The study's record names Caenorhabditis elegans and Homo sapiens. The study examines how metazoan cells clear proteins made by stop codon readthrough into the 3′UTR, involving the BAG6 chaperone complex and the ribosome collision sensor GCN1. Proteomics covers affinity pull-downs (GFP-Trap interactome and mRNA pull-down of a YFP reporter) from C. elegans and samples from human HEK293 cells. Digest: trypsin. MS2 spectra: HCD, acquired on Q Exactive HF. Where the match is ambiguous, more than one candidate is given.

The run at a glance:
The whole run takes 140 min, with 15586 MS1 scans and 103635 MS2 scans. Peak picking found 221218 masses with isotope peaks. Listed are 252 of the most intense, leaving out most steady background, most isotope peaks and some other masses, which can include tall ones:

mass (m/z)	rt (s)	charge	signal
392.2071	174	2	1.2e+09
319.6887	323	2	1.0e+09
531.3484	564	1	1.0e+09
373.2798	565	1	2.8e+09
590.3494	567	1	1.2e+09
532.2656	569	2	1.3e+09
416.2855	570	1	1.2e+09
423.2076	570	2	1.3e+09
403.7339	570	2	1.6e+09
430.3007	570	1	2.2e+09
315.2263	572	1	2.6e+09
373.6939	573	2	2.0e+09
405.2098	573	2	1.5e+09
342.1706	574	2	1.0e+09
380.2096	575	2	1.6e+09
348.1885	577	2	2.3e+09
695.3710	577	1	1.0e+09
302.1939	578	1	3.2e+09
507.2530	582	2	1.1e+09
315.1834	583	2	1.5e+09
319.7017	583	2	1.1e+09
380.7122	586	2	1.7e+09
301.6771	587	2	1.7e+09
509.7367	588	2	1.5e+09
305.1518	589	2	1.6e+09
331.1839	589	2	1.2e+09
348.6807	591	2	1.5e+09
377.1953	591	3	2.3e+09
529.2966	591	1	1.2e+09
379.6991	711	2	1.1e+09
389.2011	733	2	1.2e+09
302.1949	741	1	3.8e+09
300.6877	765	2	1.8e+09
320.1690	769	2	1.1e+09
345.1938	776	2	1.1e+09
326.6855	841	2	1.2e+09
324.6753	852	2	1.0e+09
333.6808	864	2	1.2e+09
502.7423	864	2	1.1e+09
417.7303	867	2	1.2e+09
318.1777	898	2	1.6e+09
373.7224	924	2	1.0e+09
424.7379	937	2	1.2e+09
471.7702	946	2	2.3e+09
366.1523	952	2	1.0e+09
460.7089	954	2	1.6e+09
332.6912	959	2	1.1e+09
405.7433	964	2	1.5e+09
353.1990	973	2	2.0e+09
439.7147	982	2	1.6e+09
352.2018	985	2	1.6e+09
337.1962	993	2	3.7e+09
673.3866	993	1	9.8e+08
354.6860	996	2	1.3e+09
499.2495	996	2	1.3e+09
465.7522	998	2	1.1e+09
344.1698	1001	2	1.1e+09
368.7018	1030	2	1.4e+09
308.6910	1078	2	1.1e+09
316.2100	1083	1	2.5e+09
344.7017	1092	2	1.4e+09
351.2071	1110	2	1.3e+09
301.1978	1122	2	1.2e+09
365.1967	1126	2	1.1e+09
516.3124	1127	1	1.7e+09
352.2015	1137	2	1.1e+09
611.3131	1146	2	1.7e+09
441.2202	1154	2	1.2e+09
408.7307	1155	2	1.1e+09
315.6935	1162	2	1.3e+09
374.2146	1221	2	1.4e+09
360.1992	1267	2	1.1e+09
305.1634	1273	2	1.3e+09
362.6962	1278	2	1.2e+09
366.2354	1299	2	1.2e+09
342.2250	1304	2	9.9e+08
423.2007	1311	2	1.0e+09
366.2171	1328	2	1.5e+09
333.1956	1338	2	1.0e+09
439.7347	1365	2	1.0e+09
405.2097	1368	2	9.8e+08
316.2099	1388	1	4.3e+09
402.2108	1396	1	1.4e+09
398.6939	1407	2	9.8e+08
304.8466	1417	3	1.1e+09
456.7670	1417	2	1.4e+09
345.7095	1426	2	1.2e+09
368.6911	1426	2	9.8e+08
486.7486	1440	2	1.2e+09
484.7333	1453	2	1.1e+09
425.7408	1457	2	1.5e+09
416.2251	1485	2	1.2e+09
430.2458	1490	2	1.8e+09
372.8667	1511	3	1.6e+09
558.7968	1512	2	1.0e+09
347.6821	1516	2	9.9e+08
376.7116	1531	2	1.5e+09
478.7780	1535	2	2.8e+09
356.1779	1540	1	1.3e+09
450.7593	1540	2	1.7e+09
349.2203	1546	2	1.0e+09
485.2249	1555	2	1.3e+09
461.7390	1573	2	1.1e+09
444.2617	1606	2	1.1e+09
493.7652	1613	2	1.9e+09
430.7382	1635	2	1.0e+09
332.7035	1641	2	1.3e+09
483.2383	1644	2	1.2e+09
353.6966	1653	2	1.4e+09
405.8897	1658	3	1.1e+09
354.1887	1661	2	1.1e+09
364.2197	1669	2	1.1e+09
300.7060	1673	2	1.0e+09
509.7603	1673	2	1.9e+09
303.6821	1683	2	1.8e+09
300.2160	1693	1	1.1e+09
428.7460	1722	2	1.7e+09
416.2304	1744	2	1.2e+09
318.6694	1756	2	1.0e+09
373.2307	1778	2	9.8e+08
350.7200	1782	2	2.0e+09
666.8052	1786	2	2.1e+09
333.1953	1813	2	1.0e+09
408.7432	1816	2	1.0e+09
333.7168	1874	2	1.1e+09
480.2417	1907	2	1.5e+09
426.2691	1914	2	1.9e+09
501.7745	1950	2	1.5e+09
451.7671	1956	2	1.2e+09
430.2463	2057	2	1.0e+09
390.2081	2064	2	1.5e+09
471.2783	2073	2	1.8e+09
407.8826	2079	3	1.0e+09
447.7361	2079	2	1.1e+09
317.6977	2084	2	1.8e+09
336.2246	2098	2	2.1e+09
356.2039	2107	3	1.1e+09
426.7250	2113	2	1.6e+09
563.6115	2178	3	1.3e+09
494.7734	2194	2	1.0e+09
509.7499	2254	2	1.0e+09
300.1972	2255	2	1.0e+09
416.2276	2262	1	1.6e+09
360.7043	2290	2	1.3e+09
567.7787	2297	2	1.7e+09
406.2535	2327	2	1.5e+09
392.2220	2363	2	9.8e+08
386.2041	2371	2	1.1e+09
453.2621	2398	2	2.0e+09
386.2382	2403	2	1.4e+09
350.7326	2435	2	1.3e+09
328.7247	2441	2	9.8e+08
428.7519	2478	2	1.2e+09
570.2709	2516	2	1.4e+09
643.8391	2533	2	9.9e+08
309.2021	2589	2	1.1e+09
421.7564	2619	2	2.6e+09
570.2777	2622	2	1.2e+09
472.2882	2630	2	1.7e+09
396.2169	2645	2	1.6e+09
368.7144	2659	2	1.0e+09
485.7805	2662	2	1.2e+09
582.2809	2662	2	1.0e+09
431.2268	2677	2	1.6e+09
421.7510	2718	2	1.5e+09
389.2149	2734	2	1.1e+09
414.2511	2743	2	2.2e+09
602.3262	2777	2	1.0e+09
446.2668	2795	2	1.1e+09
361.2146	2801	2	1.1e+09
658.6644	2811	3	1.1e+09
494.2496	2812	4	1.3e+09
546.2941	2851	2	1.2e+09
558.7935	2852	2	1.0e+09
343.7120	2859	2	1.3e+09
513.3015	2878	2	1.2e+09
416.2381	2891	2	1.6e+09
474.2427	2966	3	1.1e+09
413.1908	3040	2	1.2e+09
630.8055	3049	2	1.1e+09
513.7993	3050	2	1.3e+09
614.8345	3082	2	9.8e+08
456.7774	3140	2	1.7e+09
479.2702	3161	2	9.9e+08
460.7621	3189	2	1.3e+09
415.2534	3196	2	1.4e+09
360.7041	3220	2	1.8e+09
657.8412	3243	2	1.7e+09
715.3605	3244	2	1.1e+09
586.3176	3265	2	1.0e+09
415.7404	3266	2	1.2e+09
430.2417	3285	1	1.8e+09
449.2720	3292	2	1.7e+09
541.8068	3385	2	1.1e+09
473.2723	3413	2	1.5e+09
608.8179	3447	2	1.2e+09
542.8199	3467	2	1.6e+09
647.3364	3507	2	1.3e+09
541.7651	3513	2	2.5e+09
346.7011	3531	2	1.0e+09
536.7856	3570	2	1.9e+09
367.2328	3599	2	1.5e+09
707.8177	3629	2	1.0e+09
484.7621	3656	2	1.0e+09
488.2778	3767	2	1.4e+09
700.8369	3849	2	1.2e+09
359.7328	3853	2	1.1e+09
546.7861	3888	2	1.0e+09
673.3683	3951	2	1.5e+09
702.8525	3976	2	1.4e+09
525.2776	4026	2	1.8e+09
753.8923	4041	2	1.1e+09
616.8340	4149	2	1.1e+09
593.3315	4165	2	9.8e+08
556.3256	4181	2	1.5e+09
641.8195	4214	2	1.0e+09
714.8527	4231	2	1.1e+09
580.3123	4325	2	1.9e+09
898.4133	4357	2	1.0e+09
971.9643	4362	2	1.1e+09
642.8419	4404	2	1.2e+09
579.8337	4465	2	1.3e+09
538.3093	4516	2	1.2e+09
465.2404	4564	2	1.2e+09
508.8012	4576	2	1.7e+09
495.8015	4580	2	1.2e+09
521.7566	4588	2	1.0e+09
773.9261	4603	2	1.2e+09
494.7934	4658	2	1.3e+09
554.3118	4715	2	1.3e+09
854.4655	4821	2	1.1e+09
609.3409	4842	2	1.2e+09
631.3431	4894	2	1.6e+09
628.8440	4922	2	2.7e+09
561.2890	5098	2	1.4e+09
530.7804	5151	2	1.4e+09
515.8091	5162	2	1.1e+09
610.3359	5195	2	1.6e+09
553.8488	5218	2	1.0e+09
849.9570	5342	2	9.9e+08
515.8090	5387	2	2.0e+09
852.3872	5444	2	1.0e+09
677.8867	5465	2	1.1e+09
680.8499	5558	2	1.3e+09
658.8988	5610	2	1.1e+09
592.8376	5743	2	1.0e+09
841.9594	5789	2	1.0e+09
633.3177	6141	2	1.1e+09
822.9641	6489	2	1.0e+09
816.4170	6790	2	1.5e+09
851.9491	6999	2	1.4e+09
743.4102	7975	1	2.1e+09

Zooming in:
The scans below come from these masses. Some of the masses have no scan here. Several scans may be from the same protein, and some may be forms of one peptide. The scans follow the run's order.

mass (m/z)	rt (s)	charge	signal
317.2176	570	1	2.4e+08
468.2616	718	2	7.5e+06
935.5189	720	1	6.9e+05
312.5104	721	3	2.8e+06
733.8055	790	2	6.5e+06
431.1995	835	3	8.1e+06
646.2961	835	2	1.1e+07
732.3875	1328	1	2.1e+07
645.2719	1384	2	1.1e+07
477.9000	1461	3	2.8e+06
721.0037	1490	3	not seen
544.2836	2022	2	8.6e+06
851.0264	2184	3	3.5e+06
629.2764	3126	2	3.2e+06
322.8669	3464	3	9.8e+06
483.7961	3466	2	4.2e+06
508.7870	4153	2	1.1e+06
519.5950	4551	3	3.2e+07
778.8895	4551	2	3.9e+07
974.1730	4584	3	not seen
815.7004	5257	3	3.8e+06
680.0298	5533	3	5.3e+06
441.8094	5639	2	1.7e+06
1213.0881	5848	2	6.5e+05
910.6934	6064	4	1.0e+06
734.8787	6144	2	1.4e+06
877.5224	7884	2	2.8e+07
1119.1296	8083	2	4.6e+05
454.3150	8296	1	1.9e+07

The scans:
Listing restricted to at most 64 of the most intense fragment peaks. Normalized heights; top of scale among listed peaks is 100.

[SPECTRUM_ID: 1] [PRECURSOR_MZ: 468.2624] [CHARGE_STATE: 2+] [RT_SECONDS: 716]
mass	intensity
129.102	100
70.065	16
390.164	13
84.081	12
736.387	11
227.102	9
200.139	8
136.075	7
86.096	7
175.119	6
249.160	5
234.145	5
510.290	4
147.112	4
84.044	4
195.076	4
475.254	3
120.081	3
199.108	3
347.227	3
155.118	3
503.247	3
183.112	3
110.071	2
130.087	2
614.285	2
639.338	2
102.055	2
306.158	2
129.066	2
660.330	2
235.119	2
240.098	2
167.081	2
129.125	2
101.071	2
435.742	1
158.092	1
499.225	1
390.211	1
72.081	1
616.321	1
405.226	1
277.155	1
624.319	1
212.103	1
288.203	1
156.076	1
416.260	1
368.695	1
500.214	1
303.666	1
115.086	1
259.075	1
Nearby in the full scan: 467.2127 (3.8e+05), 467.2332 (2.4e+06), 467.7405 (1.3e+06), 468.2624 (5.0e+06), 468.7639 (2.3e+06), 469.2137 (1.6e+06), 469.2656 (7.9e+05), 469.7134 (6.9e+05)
Proposed sequence: AKPEYISK 99%
Annotated peaks: 147.112 -> y1 | 234.145 -> y2 | 347.227 -> y3 | 510.290 -> y4 | 639.338 -> y5 | 736.387 -> y6 | 368.695 -> y6(2+) | 200.139 -> b2 | 129.102 -> y1-18 | 130.087 -> y1-17 | 183.112 -> b2-17 | 390.164 -> int PEY | 503.247 -> int PEYI | 70.065 -> P immonium | 84.044 -> E-18 immonium | 84.081 -> K-17 immonium | 86.096 -> L/I immonium | 102.055 -> E immonium | 136.075 -> Y immonium

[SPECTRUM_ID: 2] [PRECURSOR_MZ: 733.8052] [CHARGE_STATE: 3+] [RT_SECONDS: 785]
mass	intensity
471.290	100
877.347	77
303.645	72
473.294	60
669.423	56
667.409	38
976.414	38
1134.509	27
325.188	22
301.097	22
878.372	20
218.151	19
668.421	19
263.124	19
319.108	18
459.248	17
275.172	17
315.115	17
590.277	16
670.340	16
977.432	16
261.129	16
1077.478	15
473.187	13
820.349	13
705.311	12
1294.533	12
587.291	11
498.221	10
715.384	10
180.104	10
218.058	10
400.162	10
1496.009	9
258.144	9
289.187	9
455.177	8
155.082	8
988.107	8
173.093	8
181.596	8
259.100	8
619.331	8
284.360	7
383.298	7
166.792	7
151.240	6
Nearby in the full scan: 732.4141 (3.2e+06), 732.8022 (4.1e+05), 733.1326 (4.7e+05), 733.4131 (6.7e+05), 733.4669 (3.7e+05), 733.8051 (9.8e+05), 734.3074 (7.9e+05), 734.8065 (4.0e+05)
Proposed sequence: no reliable match

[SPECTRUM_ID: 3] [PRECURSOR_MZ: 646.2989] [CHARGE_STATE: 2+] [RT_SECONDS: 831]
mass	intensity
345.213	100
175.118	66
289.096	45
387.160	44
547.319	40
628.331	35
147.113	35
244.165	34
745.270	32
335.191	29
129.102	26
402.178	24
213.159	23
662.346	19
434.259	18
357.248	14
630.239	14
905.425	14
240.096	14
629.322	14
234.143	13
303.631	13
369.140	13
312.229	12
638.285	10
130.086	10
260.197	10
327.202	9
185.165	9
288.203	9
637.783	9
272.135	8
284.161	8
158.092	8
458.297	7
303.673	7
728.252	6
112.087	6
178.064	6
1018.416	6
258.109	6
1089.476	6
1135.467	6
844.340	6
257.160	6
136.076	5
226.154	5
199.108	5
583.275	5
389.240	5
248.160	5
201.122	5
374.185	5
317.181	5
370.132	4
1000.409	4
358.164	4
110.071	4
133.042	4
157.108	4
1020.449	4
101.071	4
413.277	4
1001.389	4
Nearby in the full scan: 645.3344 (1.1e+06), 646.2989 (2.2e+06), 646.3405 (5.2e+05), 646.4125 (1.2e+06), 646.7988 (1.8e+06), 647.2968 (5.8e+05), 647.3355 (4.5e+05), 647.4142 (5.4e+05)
Proposed sequence: RDDQDDVSSVR 99%
Annotated peaks: 175.118 -> y1 | 547.319 -> y5 | 662.346 -> y6 | 905.425 -> y8 | 1020.449 -> y9 | 1135.467 -> y10 | 272.135 -> b2 | 387.160 -> b3 | 630.239 -> b5 | 745.270 -> b6 | 844.340 -> b7 | 1018.416 -> b9 | 157.108 -> y1-18 | 158.092 -> y1-17 | 257.160 -> y2-17 | 370.132 -> b3-17 | 728.252 -> b6-17 | 1000.409 -> b9-18 | 1001.389 -> b9-17 | 637.783 -> precursor-17(2+) | 101.071 -> Q immonium | 112.087 -> R-17 immonium | 638.285 -> precursor-17(2+) iso1

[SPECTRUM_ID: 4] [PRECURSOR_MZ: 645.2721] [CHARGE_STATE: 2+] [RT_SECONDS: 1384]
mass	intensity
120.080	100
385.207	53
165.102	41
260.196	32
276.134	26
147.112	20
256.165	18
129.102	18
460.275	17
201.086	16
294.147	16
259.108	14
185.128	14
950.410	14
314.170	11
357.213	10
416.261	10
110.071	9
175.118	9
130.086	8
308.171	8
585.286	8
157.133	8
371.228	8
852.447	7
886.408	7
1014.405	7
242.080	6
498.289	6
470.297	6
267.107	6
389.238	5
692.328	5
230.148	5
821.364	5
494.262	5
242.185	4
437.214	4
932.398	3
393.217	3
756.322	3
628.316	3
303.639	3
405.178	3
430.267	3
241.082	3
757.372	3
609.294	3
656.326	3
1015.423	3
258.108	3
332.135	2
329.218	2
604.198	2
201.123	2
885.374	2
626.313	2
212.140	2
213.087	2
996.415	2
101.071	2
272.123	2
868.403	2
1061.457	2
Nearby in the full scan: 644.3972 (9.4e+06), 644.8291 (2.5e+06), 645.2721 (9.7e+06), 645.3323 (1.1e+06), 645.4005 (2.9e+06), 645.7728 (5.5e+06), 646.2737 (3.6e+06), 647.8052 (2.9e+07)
Proposed sequence: FQEEM(ox)DTVM(ox)K 99%
Annotated peaks: 147.112 -> y1 | 294.147 -> y2 | 393.217 -> y3 | 494.262 -> y4 | 609.294 -> y5 | 756.322 -> y6 | 885.374 -> y7 | 1014.405 -> y8 | 276.134 -> b2 | 405.178 -> b3 | 996.415 -> b8 | 129.102 -> y1-18 | 130.086 -> y1-17 | 230.148 -> y2-64 | 329.218 -> y3-64 | 430.267 -> y4-64 | 692.328 -> y6-64 | 821.364 -> y7-64 | 950.410 -> y8-64 | 259.108 -> b2-17 | 932.398 -> b8-64 | 101.071 -> Q immonium | 120.080 -> F immonium

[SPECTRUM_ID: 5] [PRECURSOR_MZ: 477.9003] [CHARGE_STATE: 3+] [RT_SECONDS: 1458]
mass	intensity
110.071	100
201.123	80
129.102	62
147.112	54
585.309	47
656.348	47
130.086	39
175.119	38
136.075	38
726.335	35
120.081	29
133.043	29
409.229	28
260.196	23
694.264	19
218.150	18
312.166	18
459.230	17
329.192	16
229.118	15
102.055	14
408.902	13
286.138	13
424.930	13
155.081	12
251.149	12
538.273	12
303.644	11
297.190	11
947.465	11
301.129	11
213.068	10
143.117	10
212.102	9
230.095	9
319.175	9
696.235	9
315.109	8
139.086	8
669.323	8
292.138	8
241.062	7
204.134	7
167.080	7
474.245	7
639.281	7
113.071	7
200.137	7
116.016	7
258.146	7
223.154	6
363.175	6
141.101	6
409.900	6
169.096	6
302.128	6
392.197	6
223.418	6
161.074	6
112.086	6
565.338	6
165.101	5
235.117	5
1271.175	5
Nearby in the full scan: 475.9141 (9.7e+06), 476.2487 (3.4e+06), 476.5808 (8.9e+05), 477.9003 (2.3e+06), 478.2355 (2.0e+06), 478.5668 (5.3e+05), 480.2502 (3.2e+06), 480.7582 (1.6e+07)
Proposed sequence: C(cam)PGGLPGHAGGAAPGR 90%
Annotated peaks: 175.119 -> y1 | 329.192 -> y3 | 165.101 -> y3(2+) | 585.309 -> y7 | 656.348 -> y8 | 947.465 -> y11 | 474.245 -> y11(2+) | 315.109 -> b3 | 639.281 -> b7 | 312.166 -> y3-17 | 133.043 -> a1 | 230.095 -> a2 | 212.102 -> int PGG | 292.138 -> int PGH | 363.175 -> int PGHA | 110.071 -> H immonium | 112.086 -> R-17 immonium

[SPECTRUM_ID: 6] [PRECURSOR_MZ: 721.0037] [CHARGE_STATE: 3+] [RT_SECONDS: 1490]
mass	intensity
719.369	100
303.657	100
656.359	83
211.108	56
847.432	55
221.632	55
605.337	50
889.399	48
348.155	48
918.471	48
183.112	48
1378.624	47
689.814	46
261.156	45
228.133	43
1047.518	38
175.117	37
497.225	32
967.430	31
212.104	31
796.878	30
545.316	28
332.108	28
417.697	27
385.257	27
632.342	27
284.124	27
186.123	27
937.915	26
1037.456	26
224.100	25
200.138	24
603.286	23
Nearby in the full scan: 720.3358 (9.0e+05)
Proposed sequence: LNGPGENVSEDEAQSSNQRK selected as M+2 99%
Annotated peaks: 545.316 -> y4 | 632.342 -> y5 | 719.369 -> y6 | 847.432 -> y7 | 918.471 -> y8 | 1047.518 -> y9 | 1378.624 -> y12 | 689.814 -> y12(2+) | 889.399 -> y16(2+) | 937.915 -> y17(2+) | 228.133 -> b2 | 211.108 -> b2-17 | 200.138 -> a2 | 212.104 -> int GPG | 284.124 -> int PGE | 332.108 -> int SED

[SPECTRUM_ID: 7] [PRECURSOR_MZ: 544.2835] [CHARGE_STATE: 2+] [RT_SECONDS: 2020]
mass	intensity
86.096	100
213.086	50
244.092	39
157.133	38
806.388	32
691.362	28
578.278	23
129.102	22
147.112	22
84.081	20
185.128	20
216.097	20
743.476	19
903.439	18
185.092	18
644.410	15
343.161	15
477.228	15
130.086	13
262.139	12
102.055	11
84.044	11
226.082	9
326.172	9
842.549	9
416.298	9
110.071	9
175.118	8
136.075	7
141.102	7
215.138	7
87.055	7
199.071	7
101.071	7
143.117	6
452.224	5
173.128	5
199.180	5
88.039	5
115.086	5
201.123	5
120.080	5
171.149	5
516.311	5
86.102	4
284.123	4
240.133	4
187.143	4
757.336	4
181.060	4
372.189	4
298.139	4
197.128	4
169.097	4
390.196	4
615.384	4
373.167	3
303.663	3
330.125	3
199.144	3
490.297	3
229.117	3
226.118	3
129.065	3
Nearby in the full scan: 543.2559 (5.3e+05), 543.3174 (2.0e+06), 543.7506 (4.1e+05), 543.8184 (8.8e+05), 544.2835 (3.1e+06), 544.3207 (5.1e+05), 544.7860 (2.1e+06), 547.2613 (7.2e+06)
Proposed sequence: IAPDLTSQDK 99%
Annotated peaks: 147.112 -> y1 | 262.139 -> y2 | 390.196 -> y3 | 477.228 -> y4 | 578.278 -> y5 | 691.362 -> y6 | 806.388 -> y7 | 903.439 -> y8 | 452.224 -> y8(2+) | 185.128 -> b2 | 129.102 -> y1-18 | 130.086 -> y1-17 | 372.189 -> y3-18 | 373.167 -> y3-17 | 157.133 -> a2 | 141.102 -> int AP-28 | 169.097 -> int AP | 185.092 -> int PD-28 | 187.143 -> int LT-28 | 197.128 -> int LT-18 | 201.123 -> int DL-28 | 213.086 -> int PD | 215.138 -> int LT | 216.097 -> int SQ | 229.117 -> int DL | 284.123 -> int APD | 326.172 -> int PDL | 84.044 -> Q-17 immonium | 84.081 -> K-17 immonium | 86.096 -> L/I immonium | 88.039 -> D immonium | 101.071 -> Q immonium
Probably mixed in: NEVVVELRK (2+), giving 244.092 -> b2 | 343.161 -> b3 | 416.298 -> y3 | 644.410 -> y5 | 743.476 -> y6 | 842.549 -> y7

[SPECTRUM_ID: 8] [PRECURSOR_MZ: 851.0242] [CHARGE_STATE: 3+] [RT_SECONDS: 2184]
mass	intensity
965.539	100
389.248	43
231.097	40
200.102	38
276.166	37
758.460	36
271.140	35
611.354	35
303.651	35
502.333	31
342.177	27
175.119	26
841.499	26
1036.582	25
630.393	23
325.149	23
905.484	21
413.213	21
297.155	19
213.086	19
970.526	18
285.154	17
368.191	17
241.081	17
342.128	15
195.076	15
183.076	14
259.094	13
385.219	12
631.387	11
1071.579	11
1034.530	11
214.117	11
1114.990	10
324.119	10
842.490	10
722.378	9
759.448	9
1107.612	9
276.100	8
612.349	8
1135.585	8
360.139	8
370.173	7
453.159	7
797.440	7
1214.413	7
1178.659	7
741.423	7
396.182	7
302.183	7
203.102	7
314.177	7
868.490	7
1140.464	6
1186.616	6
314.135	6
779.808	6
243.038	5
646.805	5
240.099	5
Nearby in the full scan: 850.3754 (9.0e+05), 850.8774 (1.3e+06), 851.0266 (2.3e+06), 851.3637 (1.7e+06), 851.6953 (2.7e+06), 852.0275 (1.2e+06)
Proposed sequence: EETEENSHC(cam)DANTEM(ox)QQILTR 99%
Annotated peaks: 175.119 -> y1 | 276.166 -> y2 | 389.248 -> y3 | 502.333 -> y4 | 630.393 -> y5 | 758.460 -> y6 | 905.484 -> y7 | 1034.530 -> y8 | 1135.585 -> y9 | 259.094 -> b2 | 360.139 -> b3 | 741.423 -> y6-17 | 970.526 -> y8-64 | 1071.579 -> y9-64 | 241.081 -> b2-18 | 342.128 -> b3-18 | 1214.413 -> b10-17 | 231.097 -> a2

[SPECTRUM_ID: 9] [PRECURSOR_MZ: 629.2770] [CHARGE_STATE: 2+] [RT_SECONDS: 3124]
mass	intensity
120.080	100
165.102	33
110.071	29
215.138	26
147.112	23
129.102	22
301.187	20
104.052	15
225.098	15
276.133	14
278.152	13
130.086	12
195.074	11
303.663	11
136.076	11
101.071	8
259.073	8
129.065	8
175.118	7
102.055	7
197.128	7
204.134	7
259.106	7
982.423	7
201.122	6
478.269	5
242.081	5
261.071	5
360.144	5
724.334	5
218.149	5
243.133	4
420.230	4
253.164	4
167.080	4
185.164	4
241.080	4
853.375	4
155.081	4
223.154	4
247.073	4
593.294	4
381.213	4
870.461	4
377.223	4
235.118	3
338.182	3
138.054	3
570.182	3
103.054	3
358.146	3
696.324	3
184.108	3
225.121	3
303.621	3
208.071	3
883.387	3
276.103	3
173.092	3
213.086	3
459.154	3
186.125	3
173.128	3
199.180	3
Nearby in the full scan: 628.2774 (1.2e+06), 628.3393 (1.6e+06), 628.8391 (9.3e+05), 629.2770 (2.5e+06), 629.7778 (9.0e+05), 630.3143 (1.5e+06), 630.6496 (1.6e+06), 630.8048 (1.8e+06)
Against scan 4, this peptide measures about 31.99 Da lighter. The peaks in common include scan 4's b2 and y1. Shifted by that mass: that scan's y6 to 724.334, y7 to 853.375, y8 to 982.423.
Proposed sequence: FQEEMDTVMK 99%
Annotated peaks: 147.112 -> y1 | 278.152 -> y2 | 377.223 -> y3 | 478.269 -> y4 | 593.294 -> y5 | 724.334 -> y6 | 853.375 -> y7 | 982.423 -> y8 | 276.133 -> b2 | 129.102 -> y1-18 | 130.086 -> y1-17 | 259.106 -> b2-17 | 101.071 -> Q immonium | 102.055 -> E immonium | 104.052 -> M immonium | 120.080 -> F immonium

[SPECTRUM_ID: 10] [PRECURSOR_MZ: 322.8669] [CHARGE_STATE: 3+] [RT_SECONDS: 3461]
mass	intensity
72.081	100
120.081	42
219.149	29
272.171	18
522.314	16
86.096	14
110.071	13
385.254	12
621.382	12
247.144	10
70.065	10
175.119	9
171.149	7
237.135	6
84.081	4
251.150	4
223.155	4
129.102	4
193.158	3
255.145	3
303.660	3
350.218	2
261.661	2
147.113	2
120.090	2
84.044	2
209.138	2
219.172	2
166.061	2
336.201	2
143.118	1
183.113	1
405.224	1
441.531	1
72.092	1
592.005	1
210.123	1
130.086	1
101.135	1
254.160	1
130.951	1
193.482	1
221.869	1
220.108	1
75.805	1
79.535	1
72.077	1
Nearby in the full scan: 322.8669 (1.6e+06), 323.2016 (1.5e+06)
Proposed sequence: VFVVHIPR 99%
Annotated peaks: 175.119 -> y1 | 272.171 -> y2 | 385.254 -> y3 | 522.314 -> y4 | 261.661 -> y4(2+) | 621.382 -> y5 | 247.144 -> b2 | 254.160 -> y2-18 | 255.145 -> y2-17 | 219.149 -> a2 | 209.138 -> int VH-28 | 223.155 -> int HI-28 | 237.135 -> int VH | 251.150 -> int HI | 336.201 -> int VVH | 350.218 -> int VHI | 70.065 -> P immonium | 72.081 -> V immonium | 86.096 -> L/I immonium | 110.071 -> H immonium | 120.081 -> F immonium

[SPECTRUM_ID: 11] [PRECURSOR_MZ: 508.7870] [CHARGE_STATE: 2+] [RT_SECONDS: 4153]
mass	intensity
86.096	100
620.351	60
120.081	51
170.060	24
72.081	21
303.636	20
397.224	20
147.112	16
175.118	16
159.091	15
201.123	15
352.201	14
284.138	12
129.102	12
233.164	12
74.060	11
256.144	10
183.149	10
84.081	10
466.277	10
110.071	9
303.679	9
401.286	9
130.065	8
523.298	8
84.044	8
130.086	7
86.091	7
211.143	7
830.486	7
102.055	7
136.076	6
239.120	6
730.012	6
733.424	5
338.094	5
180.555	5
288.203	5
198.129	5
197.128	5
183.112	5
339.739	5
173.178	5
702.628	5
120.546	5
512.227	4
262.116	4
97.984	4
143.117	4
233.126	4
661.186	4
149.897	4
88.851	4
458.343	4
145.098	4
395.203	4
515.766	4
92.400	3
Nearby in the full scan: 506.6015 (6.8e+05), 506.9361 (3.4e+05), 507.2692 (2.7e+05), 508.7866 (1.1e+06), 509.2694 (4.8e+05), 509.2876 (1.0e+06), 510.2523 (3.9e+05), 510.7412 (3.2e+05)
Proposed sequence: WPIPGPPPR 99%
Annotated peaks: 175.118 -> y1 | 466.277 -> y4 | 523.298 -> y5 | 620.351 -> y6 | 733.424 -> y7 | 830.486 -> y8 | 284.138 -> b2 | 397.224 -> b3 | 352.201 -> y3-17 | 256.144 -> a2 | 183.149 -> int PI-28 | 211.143 -> int PI | 86.096 -> L/I immonium | 159.091 -> W immonium

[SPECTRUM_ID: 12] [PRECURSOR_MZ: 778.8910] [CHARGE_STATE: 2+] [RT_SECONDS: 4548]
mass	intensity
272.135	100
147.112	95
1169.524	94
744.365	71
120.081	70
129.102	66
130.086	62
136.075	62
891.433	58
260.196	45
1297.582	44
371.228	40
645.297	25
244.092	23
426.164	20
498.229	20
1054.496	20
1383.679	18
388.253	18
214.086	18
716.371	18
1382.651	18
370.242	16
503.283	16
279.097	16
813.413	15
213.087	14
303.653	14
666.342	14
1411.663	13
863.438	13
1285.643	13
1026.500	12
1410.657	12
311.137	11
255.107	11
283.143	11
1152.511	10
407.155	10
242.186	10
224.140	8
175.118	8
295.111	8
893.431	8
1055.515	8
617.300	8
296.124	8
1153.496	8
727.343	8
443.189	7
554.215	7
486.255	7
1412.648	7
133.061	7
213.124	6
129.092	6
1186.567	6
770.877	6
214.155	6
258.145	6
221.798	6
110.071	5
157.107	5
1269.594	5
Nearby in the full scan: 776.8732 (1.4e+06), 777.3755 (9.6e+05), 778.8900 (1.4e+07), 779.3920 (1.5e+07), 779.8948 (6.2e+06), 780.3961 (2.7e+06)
Proposed sequence: RDPEFVFYDQLK 99%
Annotated peaks: 147.112 -> y1 | 260.196 -> y2 | 388.253 -> y3 | 503.283 -> y4 | 666.342 -> y5 | 813.413 -> y6 | 1285.643 -> y10 | 272.135 -> b2 | 498.229 -> b4 | 645.297 -> b5 | 744.365 -> b6 | 891.433 -> b7 | 1054.496 -> b8 | 1169.524 -> b9 | 1297.582 -> b10 | 1410.657 -> b11 | 129.102 -> y1-18 | 130.086 -> y1-17 | 242.186 -> y2-18 | 370.242 -> y3-18 | 371.228 -> y3-17 | 486.255 -> y4-17 | 1382.651 -> y11-18 | 255.107 -> b2-17 | 727.343 -> b6-17 | 617.300 -> a5 | 716.371 -> a6 | 863.438 -> a7 | 1026.500 -> a8 | 1269.594 -> a10 | 213.087 -> int DP | 244.092 -> int DQ | 279.097 -> int YD | 283.143 -> int FY-28 | 311.137 -> int FY | 407.155 -> int YDQ | 426.164 -> int FYD | 120.081 -> F immonium | 136.075 -> Y immonium | 1411.663 -> b11 iso1

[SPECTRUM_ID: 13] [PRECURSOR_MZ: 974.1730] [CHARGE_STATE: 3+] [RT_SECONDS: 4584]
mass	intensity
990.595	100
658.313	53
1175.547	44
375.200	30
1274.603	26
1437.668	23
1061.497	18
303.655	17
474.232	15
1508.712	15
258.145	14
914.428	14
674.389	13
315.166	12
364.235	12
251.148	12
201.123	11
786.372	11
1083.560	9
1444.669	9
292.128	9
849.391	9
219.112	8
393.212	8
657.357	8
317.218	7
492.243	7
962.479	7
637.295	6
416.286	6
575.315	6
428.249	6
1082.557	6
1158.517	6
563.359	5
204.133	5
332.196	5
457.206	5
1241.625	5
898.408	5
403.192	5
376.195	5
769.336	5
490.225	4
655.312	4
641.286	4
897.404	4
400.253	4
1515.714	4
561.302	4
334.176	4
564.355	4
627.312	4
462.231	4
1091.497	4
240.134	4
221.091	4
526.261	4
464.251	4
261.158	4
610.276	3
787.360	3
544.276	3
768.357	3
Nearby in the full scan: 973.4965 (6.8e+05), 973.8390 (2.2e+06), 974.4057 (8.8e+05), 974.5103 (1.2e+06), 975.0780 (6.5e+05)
Proposed sequence: no peptide assigned

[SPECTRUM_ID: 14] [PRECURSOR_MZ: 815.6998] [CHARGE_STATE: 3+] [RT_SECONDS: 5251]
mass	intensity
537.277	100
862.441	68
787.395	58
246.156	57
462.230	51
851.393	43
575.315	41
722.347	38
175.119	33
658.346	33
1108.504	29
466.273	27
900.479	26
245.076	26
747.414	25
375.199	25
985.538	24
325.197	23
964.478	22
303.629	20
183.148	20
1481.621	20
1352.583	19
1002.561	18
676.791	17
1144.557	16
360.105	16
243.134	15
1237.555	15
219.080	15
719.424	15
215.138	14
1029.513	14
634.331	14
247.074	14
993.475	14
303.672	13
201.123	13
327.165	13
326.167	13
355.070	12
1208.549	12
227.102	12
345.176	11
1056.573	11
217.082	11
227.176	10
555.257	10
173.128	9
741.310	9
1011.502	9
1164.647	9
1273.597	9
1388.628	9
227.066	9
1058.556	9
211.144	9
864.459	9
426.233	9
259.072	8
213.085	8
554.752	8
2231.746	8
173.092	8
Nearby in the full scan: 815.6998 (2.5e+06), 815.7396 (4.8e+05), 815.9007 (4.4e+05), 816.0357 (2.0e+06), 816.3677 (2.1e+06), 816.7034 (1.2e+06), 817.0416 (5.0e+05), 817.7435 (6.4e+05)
Proposed sequence: PARPDPIDMDEDELEM(ox)LSEAR 99%
Annotated peaks: 175.119 -> y1 | 246.156 -> y2 | 375.199 -> y3 | 462.230 -> y4 | 575.315 -> y5 | 722.347 -> y6 | 851.393 -> y7 | 964.478 -> y8 | 1208.549 -> y10 | 325.197 -> b3 | 537.277 -> b5 | 634.331 -> b6 | 747.414 -> b7 | 862.441 -> b8 | 993.475 -> b9 | 1108.504 -> b10 | 554.752 -> b10(2+) | 1237.555 -> b11 | 1352.583 -> b12 | 676.791 -> b12(2+) | 1481.621 -> b13 | 741.310 -> b13(2+) | 787.395 -> y7-64 | 900.479 -> y8-64 | 1273.597 -> y11-64 | 719.424 -> a7 | 173.128 -> int LS-28 | 183.148 -> int PI-28 | 201.123 -> int LS | 211.144 -> int PI | 213.085 -> int PD | 215.138 -> int EL-28 | 217.082 -> int SE | 219.080 -> int DM-28 | 227.066 -> int DE-18 | 243.134 -> int EL | 245.076 -> int DE | 247.074 -> int DM | 360.105 -> int DED | 555.257 -> b10(2+) iso1

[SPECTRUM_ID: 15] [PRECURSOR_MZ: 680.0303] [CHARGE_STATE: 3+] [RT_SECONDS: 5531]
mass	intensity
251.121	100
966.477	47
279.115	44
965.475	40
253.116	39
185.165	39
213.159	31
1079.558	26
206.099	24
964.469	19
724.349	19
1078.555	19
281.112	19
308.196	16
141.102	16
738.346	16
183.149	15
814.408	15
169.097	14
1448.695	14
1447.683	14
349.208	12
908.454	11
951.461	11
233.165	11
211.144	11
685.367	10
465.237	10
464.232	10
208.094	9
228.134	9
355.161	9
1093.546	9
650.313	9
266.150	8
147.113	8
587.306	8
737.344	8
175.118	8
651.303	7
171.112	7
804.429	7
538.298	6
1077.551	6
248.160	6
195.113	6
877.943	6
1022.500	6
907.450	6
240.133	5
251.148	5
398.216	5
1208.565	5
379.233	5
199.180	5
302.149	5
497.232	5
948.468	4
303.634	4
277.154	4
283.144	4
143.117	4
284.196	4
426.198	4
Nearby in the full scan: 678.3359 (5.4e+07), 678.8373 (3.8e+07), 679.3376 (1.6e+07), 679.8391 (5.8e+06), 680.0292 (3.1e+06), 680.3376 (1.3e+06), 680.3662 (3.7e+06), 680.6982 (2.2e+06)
Proposed sequence: LVAPPLPAADAAHEFTVYR 99%
Annotated peaks: 175.118 -> y1 | 538.298 -> y4 | 685.367 -> y5 | 814.408 -> y6 | 951.461 -> y7 | 1022.500 -> y8 | 1093.546 -> y9 | 1208.565 -> y10 | 1447.683 -> y13 | 724.349 -> y13(2+) | 877.943 -> y16(2+) | 213.159 -> b2 | 284.196 -> b3 | 185.165 -> a2 | 240.133 -> int PAA | 266.150 -> int APP | 308.196 -> int PPL | 355.161 -> int PAAD | 379.233 -> int APPL | 426.198 -> int PAADA | 497.232 -> int PAADAA | 1448.695 -> y13 iso1

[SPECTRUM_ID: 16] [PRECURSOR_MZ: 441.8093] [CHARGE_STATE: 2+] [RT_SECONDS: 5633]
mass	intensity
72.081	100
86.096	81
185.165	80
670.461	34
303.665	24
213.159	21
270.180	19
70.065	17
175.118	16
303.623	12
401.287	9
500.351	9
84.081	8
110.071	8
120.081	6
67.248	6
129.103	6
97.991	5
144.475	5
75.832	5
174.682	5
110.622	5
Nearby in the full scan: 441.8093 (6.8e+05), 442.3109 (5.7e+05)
Proposed sequence: VLGLVLLR 75%; something else 25%
Annotated peaks: 175.118 -> y1 | 401.287 -> y3 | 500.351 -> y4 | 670.461 -> y6 | 213.159 -> b2 | 270.180 -> b3 | 185.165 -> a2 | 72.081 -> V immonium | 86.096 -> L/I immonium

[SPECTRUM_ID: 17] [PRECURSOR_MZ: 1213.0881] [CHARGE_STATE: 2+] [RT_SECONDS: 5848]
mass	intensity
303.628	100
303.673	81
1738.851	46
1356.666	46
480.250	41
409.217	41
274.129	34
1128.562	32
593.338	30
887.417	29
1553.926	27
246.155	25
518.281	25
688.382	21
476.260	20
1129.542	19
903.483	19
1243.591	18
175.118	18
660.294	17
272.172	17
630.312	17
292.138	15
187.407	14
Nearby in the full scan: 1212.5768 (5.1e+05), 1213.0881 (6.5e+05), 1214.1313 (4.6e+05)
Proposed sequence: LEQGEEPWVLDLQGAEGTEAPR selected as M+1 90%
Annotated peaks: 175.118 -> y1 | 272.172 -> y2 | 630.312 -> y6 | 887.417 -> y9 | 1128.562 -> y11 | 1243.591 -> y12 | 1356.666 -> y13 | 1738.851 -> y16

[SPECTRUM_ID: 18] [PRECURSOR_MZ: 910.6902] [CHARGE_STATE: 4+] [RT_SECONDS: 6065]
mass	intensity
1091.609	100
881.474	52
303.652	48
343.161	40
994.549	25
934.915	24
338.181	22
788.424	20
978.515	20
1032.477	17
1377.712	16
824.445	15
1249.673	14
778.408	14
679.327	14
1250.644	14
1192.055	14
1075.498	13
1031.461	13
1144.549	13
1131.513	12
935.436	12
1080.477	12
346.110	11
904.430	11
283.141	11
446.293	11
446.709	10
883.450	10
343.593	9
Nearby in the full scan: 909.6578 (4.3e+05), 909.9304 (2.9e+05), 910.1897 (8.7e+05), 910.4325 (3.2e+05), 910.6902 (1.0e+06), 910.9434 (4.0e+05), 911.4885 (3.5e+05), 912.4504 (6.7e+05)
Proposed sequence: SHLNFSM(ox)LESPALHC(cam)QPSTSSAFPIGSSGFSLVK selected as M+3 60%; something else 40%
Annotated peaks: 446.293 -> y4 | 824.445 -> y8 | 881.474 -> y9 | 994.549 -> y10 | 1091.609 -> y11 | 338.181 -> b3 | 1075.498 -> b9 | 934.915 -> b16(2+)

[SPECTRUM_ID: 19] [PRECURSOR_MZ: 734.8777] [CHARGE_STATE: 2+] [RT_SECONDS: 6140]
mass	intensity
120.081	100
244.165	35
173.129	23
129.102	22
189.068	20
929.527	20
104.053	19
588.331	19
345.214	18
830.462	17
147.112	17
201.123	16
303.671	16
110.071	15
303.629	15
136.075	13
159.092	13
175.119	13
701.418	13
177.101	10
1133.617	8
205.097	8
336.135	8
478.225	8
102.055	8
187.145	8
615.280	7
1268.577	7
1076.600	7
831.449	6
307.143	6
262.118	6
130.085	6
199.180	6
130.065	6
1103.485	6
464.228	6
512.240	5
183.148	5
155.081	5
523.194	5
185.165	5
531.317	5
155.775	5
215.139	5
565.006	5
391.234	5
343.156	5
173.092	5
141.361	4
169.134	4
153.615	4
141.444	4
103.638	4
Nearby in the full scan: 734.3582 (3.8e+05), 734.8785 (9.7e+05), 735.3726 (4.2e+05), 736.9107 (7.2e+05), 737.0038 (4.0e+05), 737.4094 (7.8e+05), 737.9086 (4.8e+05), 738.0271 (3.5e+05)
Proposed sequence: MGFGFVEIGSVTPK 99%
Annotated peaks: 147.112 -> y1 | 244.165 -> y2 | 345.214 -> y3 | 531.317 -> y5 | 588.331 -> y6 | 701.418 -> y7 | 830.462 -> y8 | 929.527 -> y9 | 1076.600 -> y10 | 1133.617 -> y11 | 189.068 -> b2 | 336.135 -> b3 | 129.102 -> y1-18 | 130.085 -> y1-17 | 173.129 -> int VT-28 | 177.101 -> int GF-28 | 201.123 -> int VT | 205.097 -> int GF | 262.118 -> int GFG | 102.055 -> E immonium | 104.053 -> M immonium | 120.081 -> F immonium

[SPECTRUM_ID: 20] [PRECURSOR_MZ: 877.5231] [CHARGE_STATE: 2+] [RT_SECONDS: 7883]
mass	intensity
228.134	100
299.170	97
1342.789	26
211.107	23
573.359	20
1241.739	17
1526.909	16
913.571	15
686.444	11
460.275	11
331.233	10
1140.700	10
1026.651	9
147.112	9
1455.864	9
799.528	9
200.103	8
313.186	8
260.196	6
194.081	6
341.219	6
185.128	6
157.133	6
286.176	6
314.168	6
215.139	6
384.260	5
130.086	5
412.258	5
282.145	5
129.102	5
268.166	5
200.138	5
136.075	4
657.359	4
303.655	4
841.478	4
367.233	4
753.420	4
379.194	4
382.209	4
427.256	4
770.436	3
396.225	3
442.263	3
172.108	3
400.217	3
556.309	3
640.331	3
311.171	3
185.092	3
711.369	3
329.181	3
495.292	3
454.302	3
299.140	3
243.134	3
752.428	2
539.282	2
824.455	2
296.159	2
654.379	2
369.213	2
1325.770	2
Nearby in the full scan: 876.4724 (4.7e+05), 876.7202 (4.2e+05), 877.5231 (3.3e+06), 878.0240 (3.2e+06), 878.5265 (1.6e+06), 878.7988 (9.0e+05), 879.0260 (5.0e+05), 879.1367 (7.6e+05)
Proposed sequence: VQALTTNLNLILEALK 99%
Annotated peaks: 147.112 -> y1 | 260.196 -> y2 | 331.233 -> y3 | 460.275 -> y4 | 573.359 -> y5 | 686.444 -> y6 | 799.528 -> y7 | 913.571 -> y8 | 1026.651 -> y9 | 1140.700 -> y10 | 1241.739 -> y11 | 1342.789 -> y12 | 1455.864 -> y13 | 1526.909 -> y14 | 228.134 -> b2 | 299.170 -> b3 | 412.258 -> b4 | 841.478 -> b8 | 129.102 -> y1-18 | 130.086 -> y1-17 | 442.263 -> y4-18 | 1325.770 -> y12-17 | 211.107 -> b2-17 | 282.145 -> b3-17 | 495.292 -> b5-18 | 711.369 -> b7-17 | 824.455 -> b8-17 | 200.138 -> a2 | 384.260 -> a4 | 157.133 -> int AL-28 | 172.108 -> int QA-28 | 185.128 -> int AL | 200.103 -> int QA | 215.139 -> int LT | 243.134 -> int LE | 268.166 -> int ALT-18 | 286.176 -> int ALT | 296.159 -> int LEA-18 | 311.171 -> int TNL-18 | 313.186 -> int QAL | 314.168 -> int LEA | 329.181 -> int TNL | 341.219 -> int LNL | 427.256 -> int ILEA | 454.302 -> int LNLI

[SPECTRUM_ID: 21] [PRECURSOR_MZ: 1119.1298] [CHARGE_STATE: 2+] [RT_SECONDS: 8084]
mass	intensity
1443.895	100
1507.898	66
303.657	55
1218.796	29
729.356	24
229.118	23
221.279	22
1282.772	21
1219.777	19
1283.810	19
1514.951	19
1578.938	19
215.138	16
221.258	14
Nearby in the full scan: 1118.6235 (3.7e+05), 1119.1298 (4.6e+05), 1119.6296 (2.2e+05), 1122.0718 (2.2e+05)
Proposed sequence: LTGEWAAPGAPAAVALVLM(ox)LLR selected as M+1 60%; something else 40%
Annotated peaks: 1507.898 -> y15 | 1578.938 -> y16 | 215.138 -> b2 | 729.356 -> b7 | 1218.796 -> y12-64 | 1443.895 -> y15-64

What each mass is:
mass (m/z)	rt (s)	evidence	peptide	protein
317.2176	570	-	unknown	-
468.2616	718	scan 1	AKPEYISK	GNL2
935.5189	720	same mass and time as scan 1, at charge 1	AKPEYISK	GNL2
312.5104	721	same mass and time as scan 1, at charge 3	AKPEYISK	GNL2
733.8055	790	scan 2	unknown	-
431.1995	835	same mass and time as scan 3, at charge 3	RDDQDDVSSVR	LARP1B
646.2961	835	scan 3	RDDQDDVSSVR	LARP1B
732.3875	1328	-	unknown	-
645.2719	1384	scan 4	FQEEM(ox)DTVM(ox)K	GNL2
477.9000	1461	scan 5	C(cam)PGGLPGHAGGAAPGR	CDKN2A
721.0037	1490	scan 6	LNGPGENVSEDEAQSSNQRK selected as M+2	LARP1B
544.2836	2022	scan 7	IAPDLTSQDK	DHODH
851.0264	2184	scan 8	EETEENSHC(cam)DANTEM(ox)QQILTR	GNL2
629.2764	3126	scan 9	FQEEMDTVMK	GNL2
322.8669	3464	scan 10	VFVVHIPR	CDKN2A
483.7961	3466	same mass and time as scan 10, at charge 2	VFVVHIPR	CDKN2A
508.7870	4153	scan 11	WPIPGPPPR	LARP1B
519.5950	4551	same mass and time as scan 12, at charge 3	RDPEFVFYDQLK	NCLN
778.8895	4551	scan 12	RDPEFVFYDQLK	NCLN
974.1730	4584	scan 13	unknown	-
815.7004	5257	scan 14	PARPDPIDMDEDELEM(ox)LSEAR	CDC5L
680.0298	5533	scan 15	LVAPPLPAADAAHEFTVYR	NCLN
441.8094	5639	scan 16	VLGLVLLR (uncertain)	SNRPB (or a close relative), if the peptide is right
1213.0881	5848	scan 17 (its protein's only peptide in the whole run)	LEQGEEPWVLDLQGAEGTEAPR selected as M+1	ZNF7 (rests on one peptide)
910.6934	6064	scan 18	SHLNFSM(ox)LESPALHC(cam)QPSTSSAFPIGSSGFSLVK selected as M+3 (uncertain)	NUP153, if the peptide is right
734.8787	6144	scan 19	MGFGFVEIGSVTPK	DHODH
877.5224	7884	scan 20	VQALTTNLNLILEALK	LARP1B
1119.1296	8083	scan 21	LTGEWAAPGAPAAVALVLM(ox)LLR selected as M+1 (uncertain)	CDKN2A, if the peptide is right
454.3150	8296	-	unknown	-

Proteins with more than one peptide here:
- Scans 1, 4, 8 and 9: 3 peptides of Nucleolar GTP-binding protein 2 (GNL2, Q13823, Homo sapiens). These scans cover residues 95-104, 401-408 and 508-528 of its 731 residues.
- Scans 3, 6, 11 and 20: 4 peptides of La-related protein 1B (LARP1B, Q659C4, Homo sapiens). These scans cover residues 52-71, 128-138, 259-274 and 295-303 of its 914 residues.
- Scans 5 and 10: 2 peptides of Tumor suppressor ARF (CDKN2A, Q8N726, Homo sapiens). These scans cover residues 22-29 and 100-115 of its 132 residues. Scan 21 may belong here too.
- Scans 7 and 19: 2 peptides of Dihydroorotate dehydrogenase (quinone), mitochondrial (DHODH, Q02127, Homo sapiens). These scans cover residues 110-123 and 255-264 of its 395 residues.
- Scans 12 and 15: 2 peptides of BOS complex subunit NCLN (NCLN, Q969V3, Homo sapiens). These scans cover residues 32-50 and 500-511 of its 563 residues.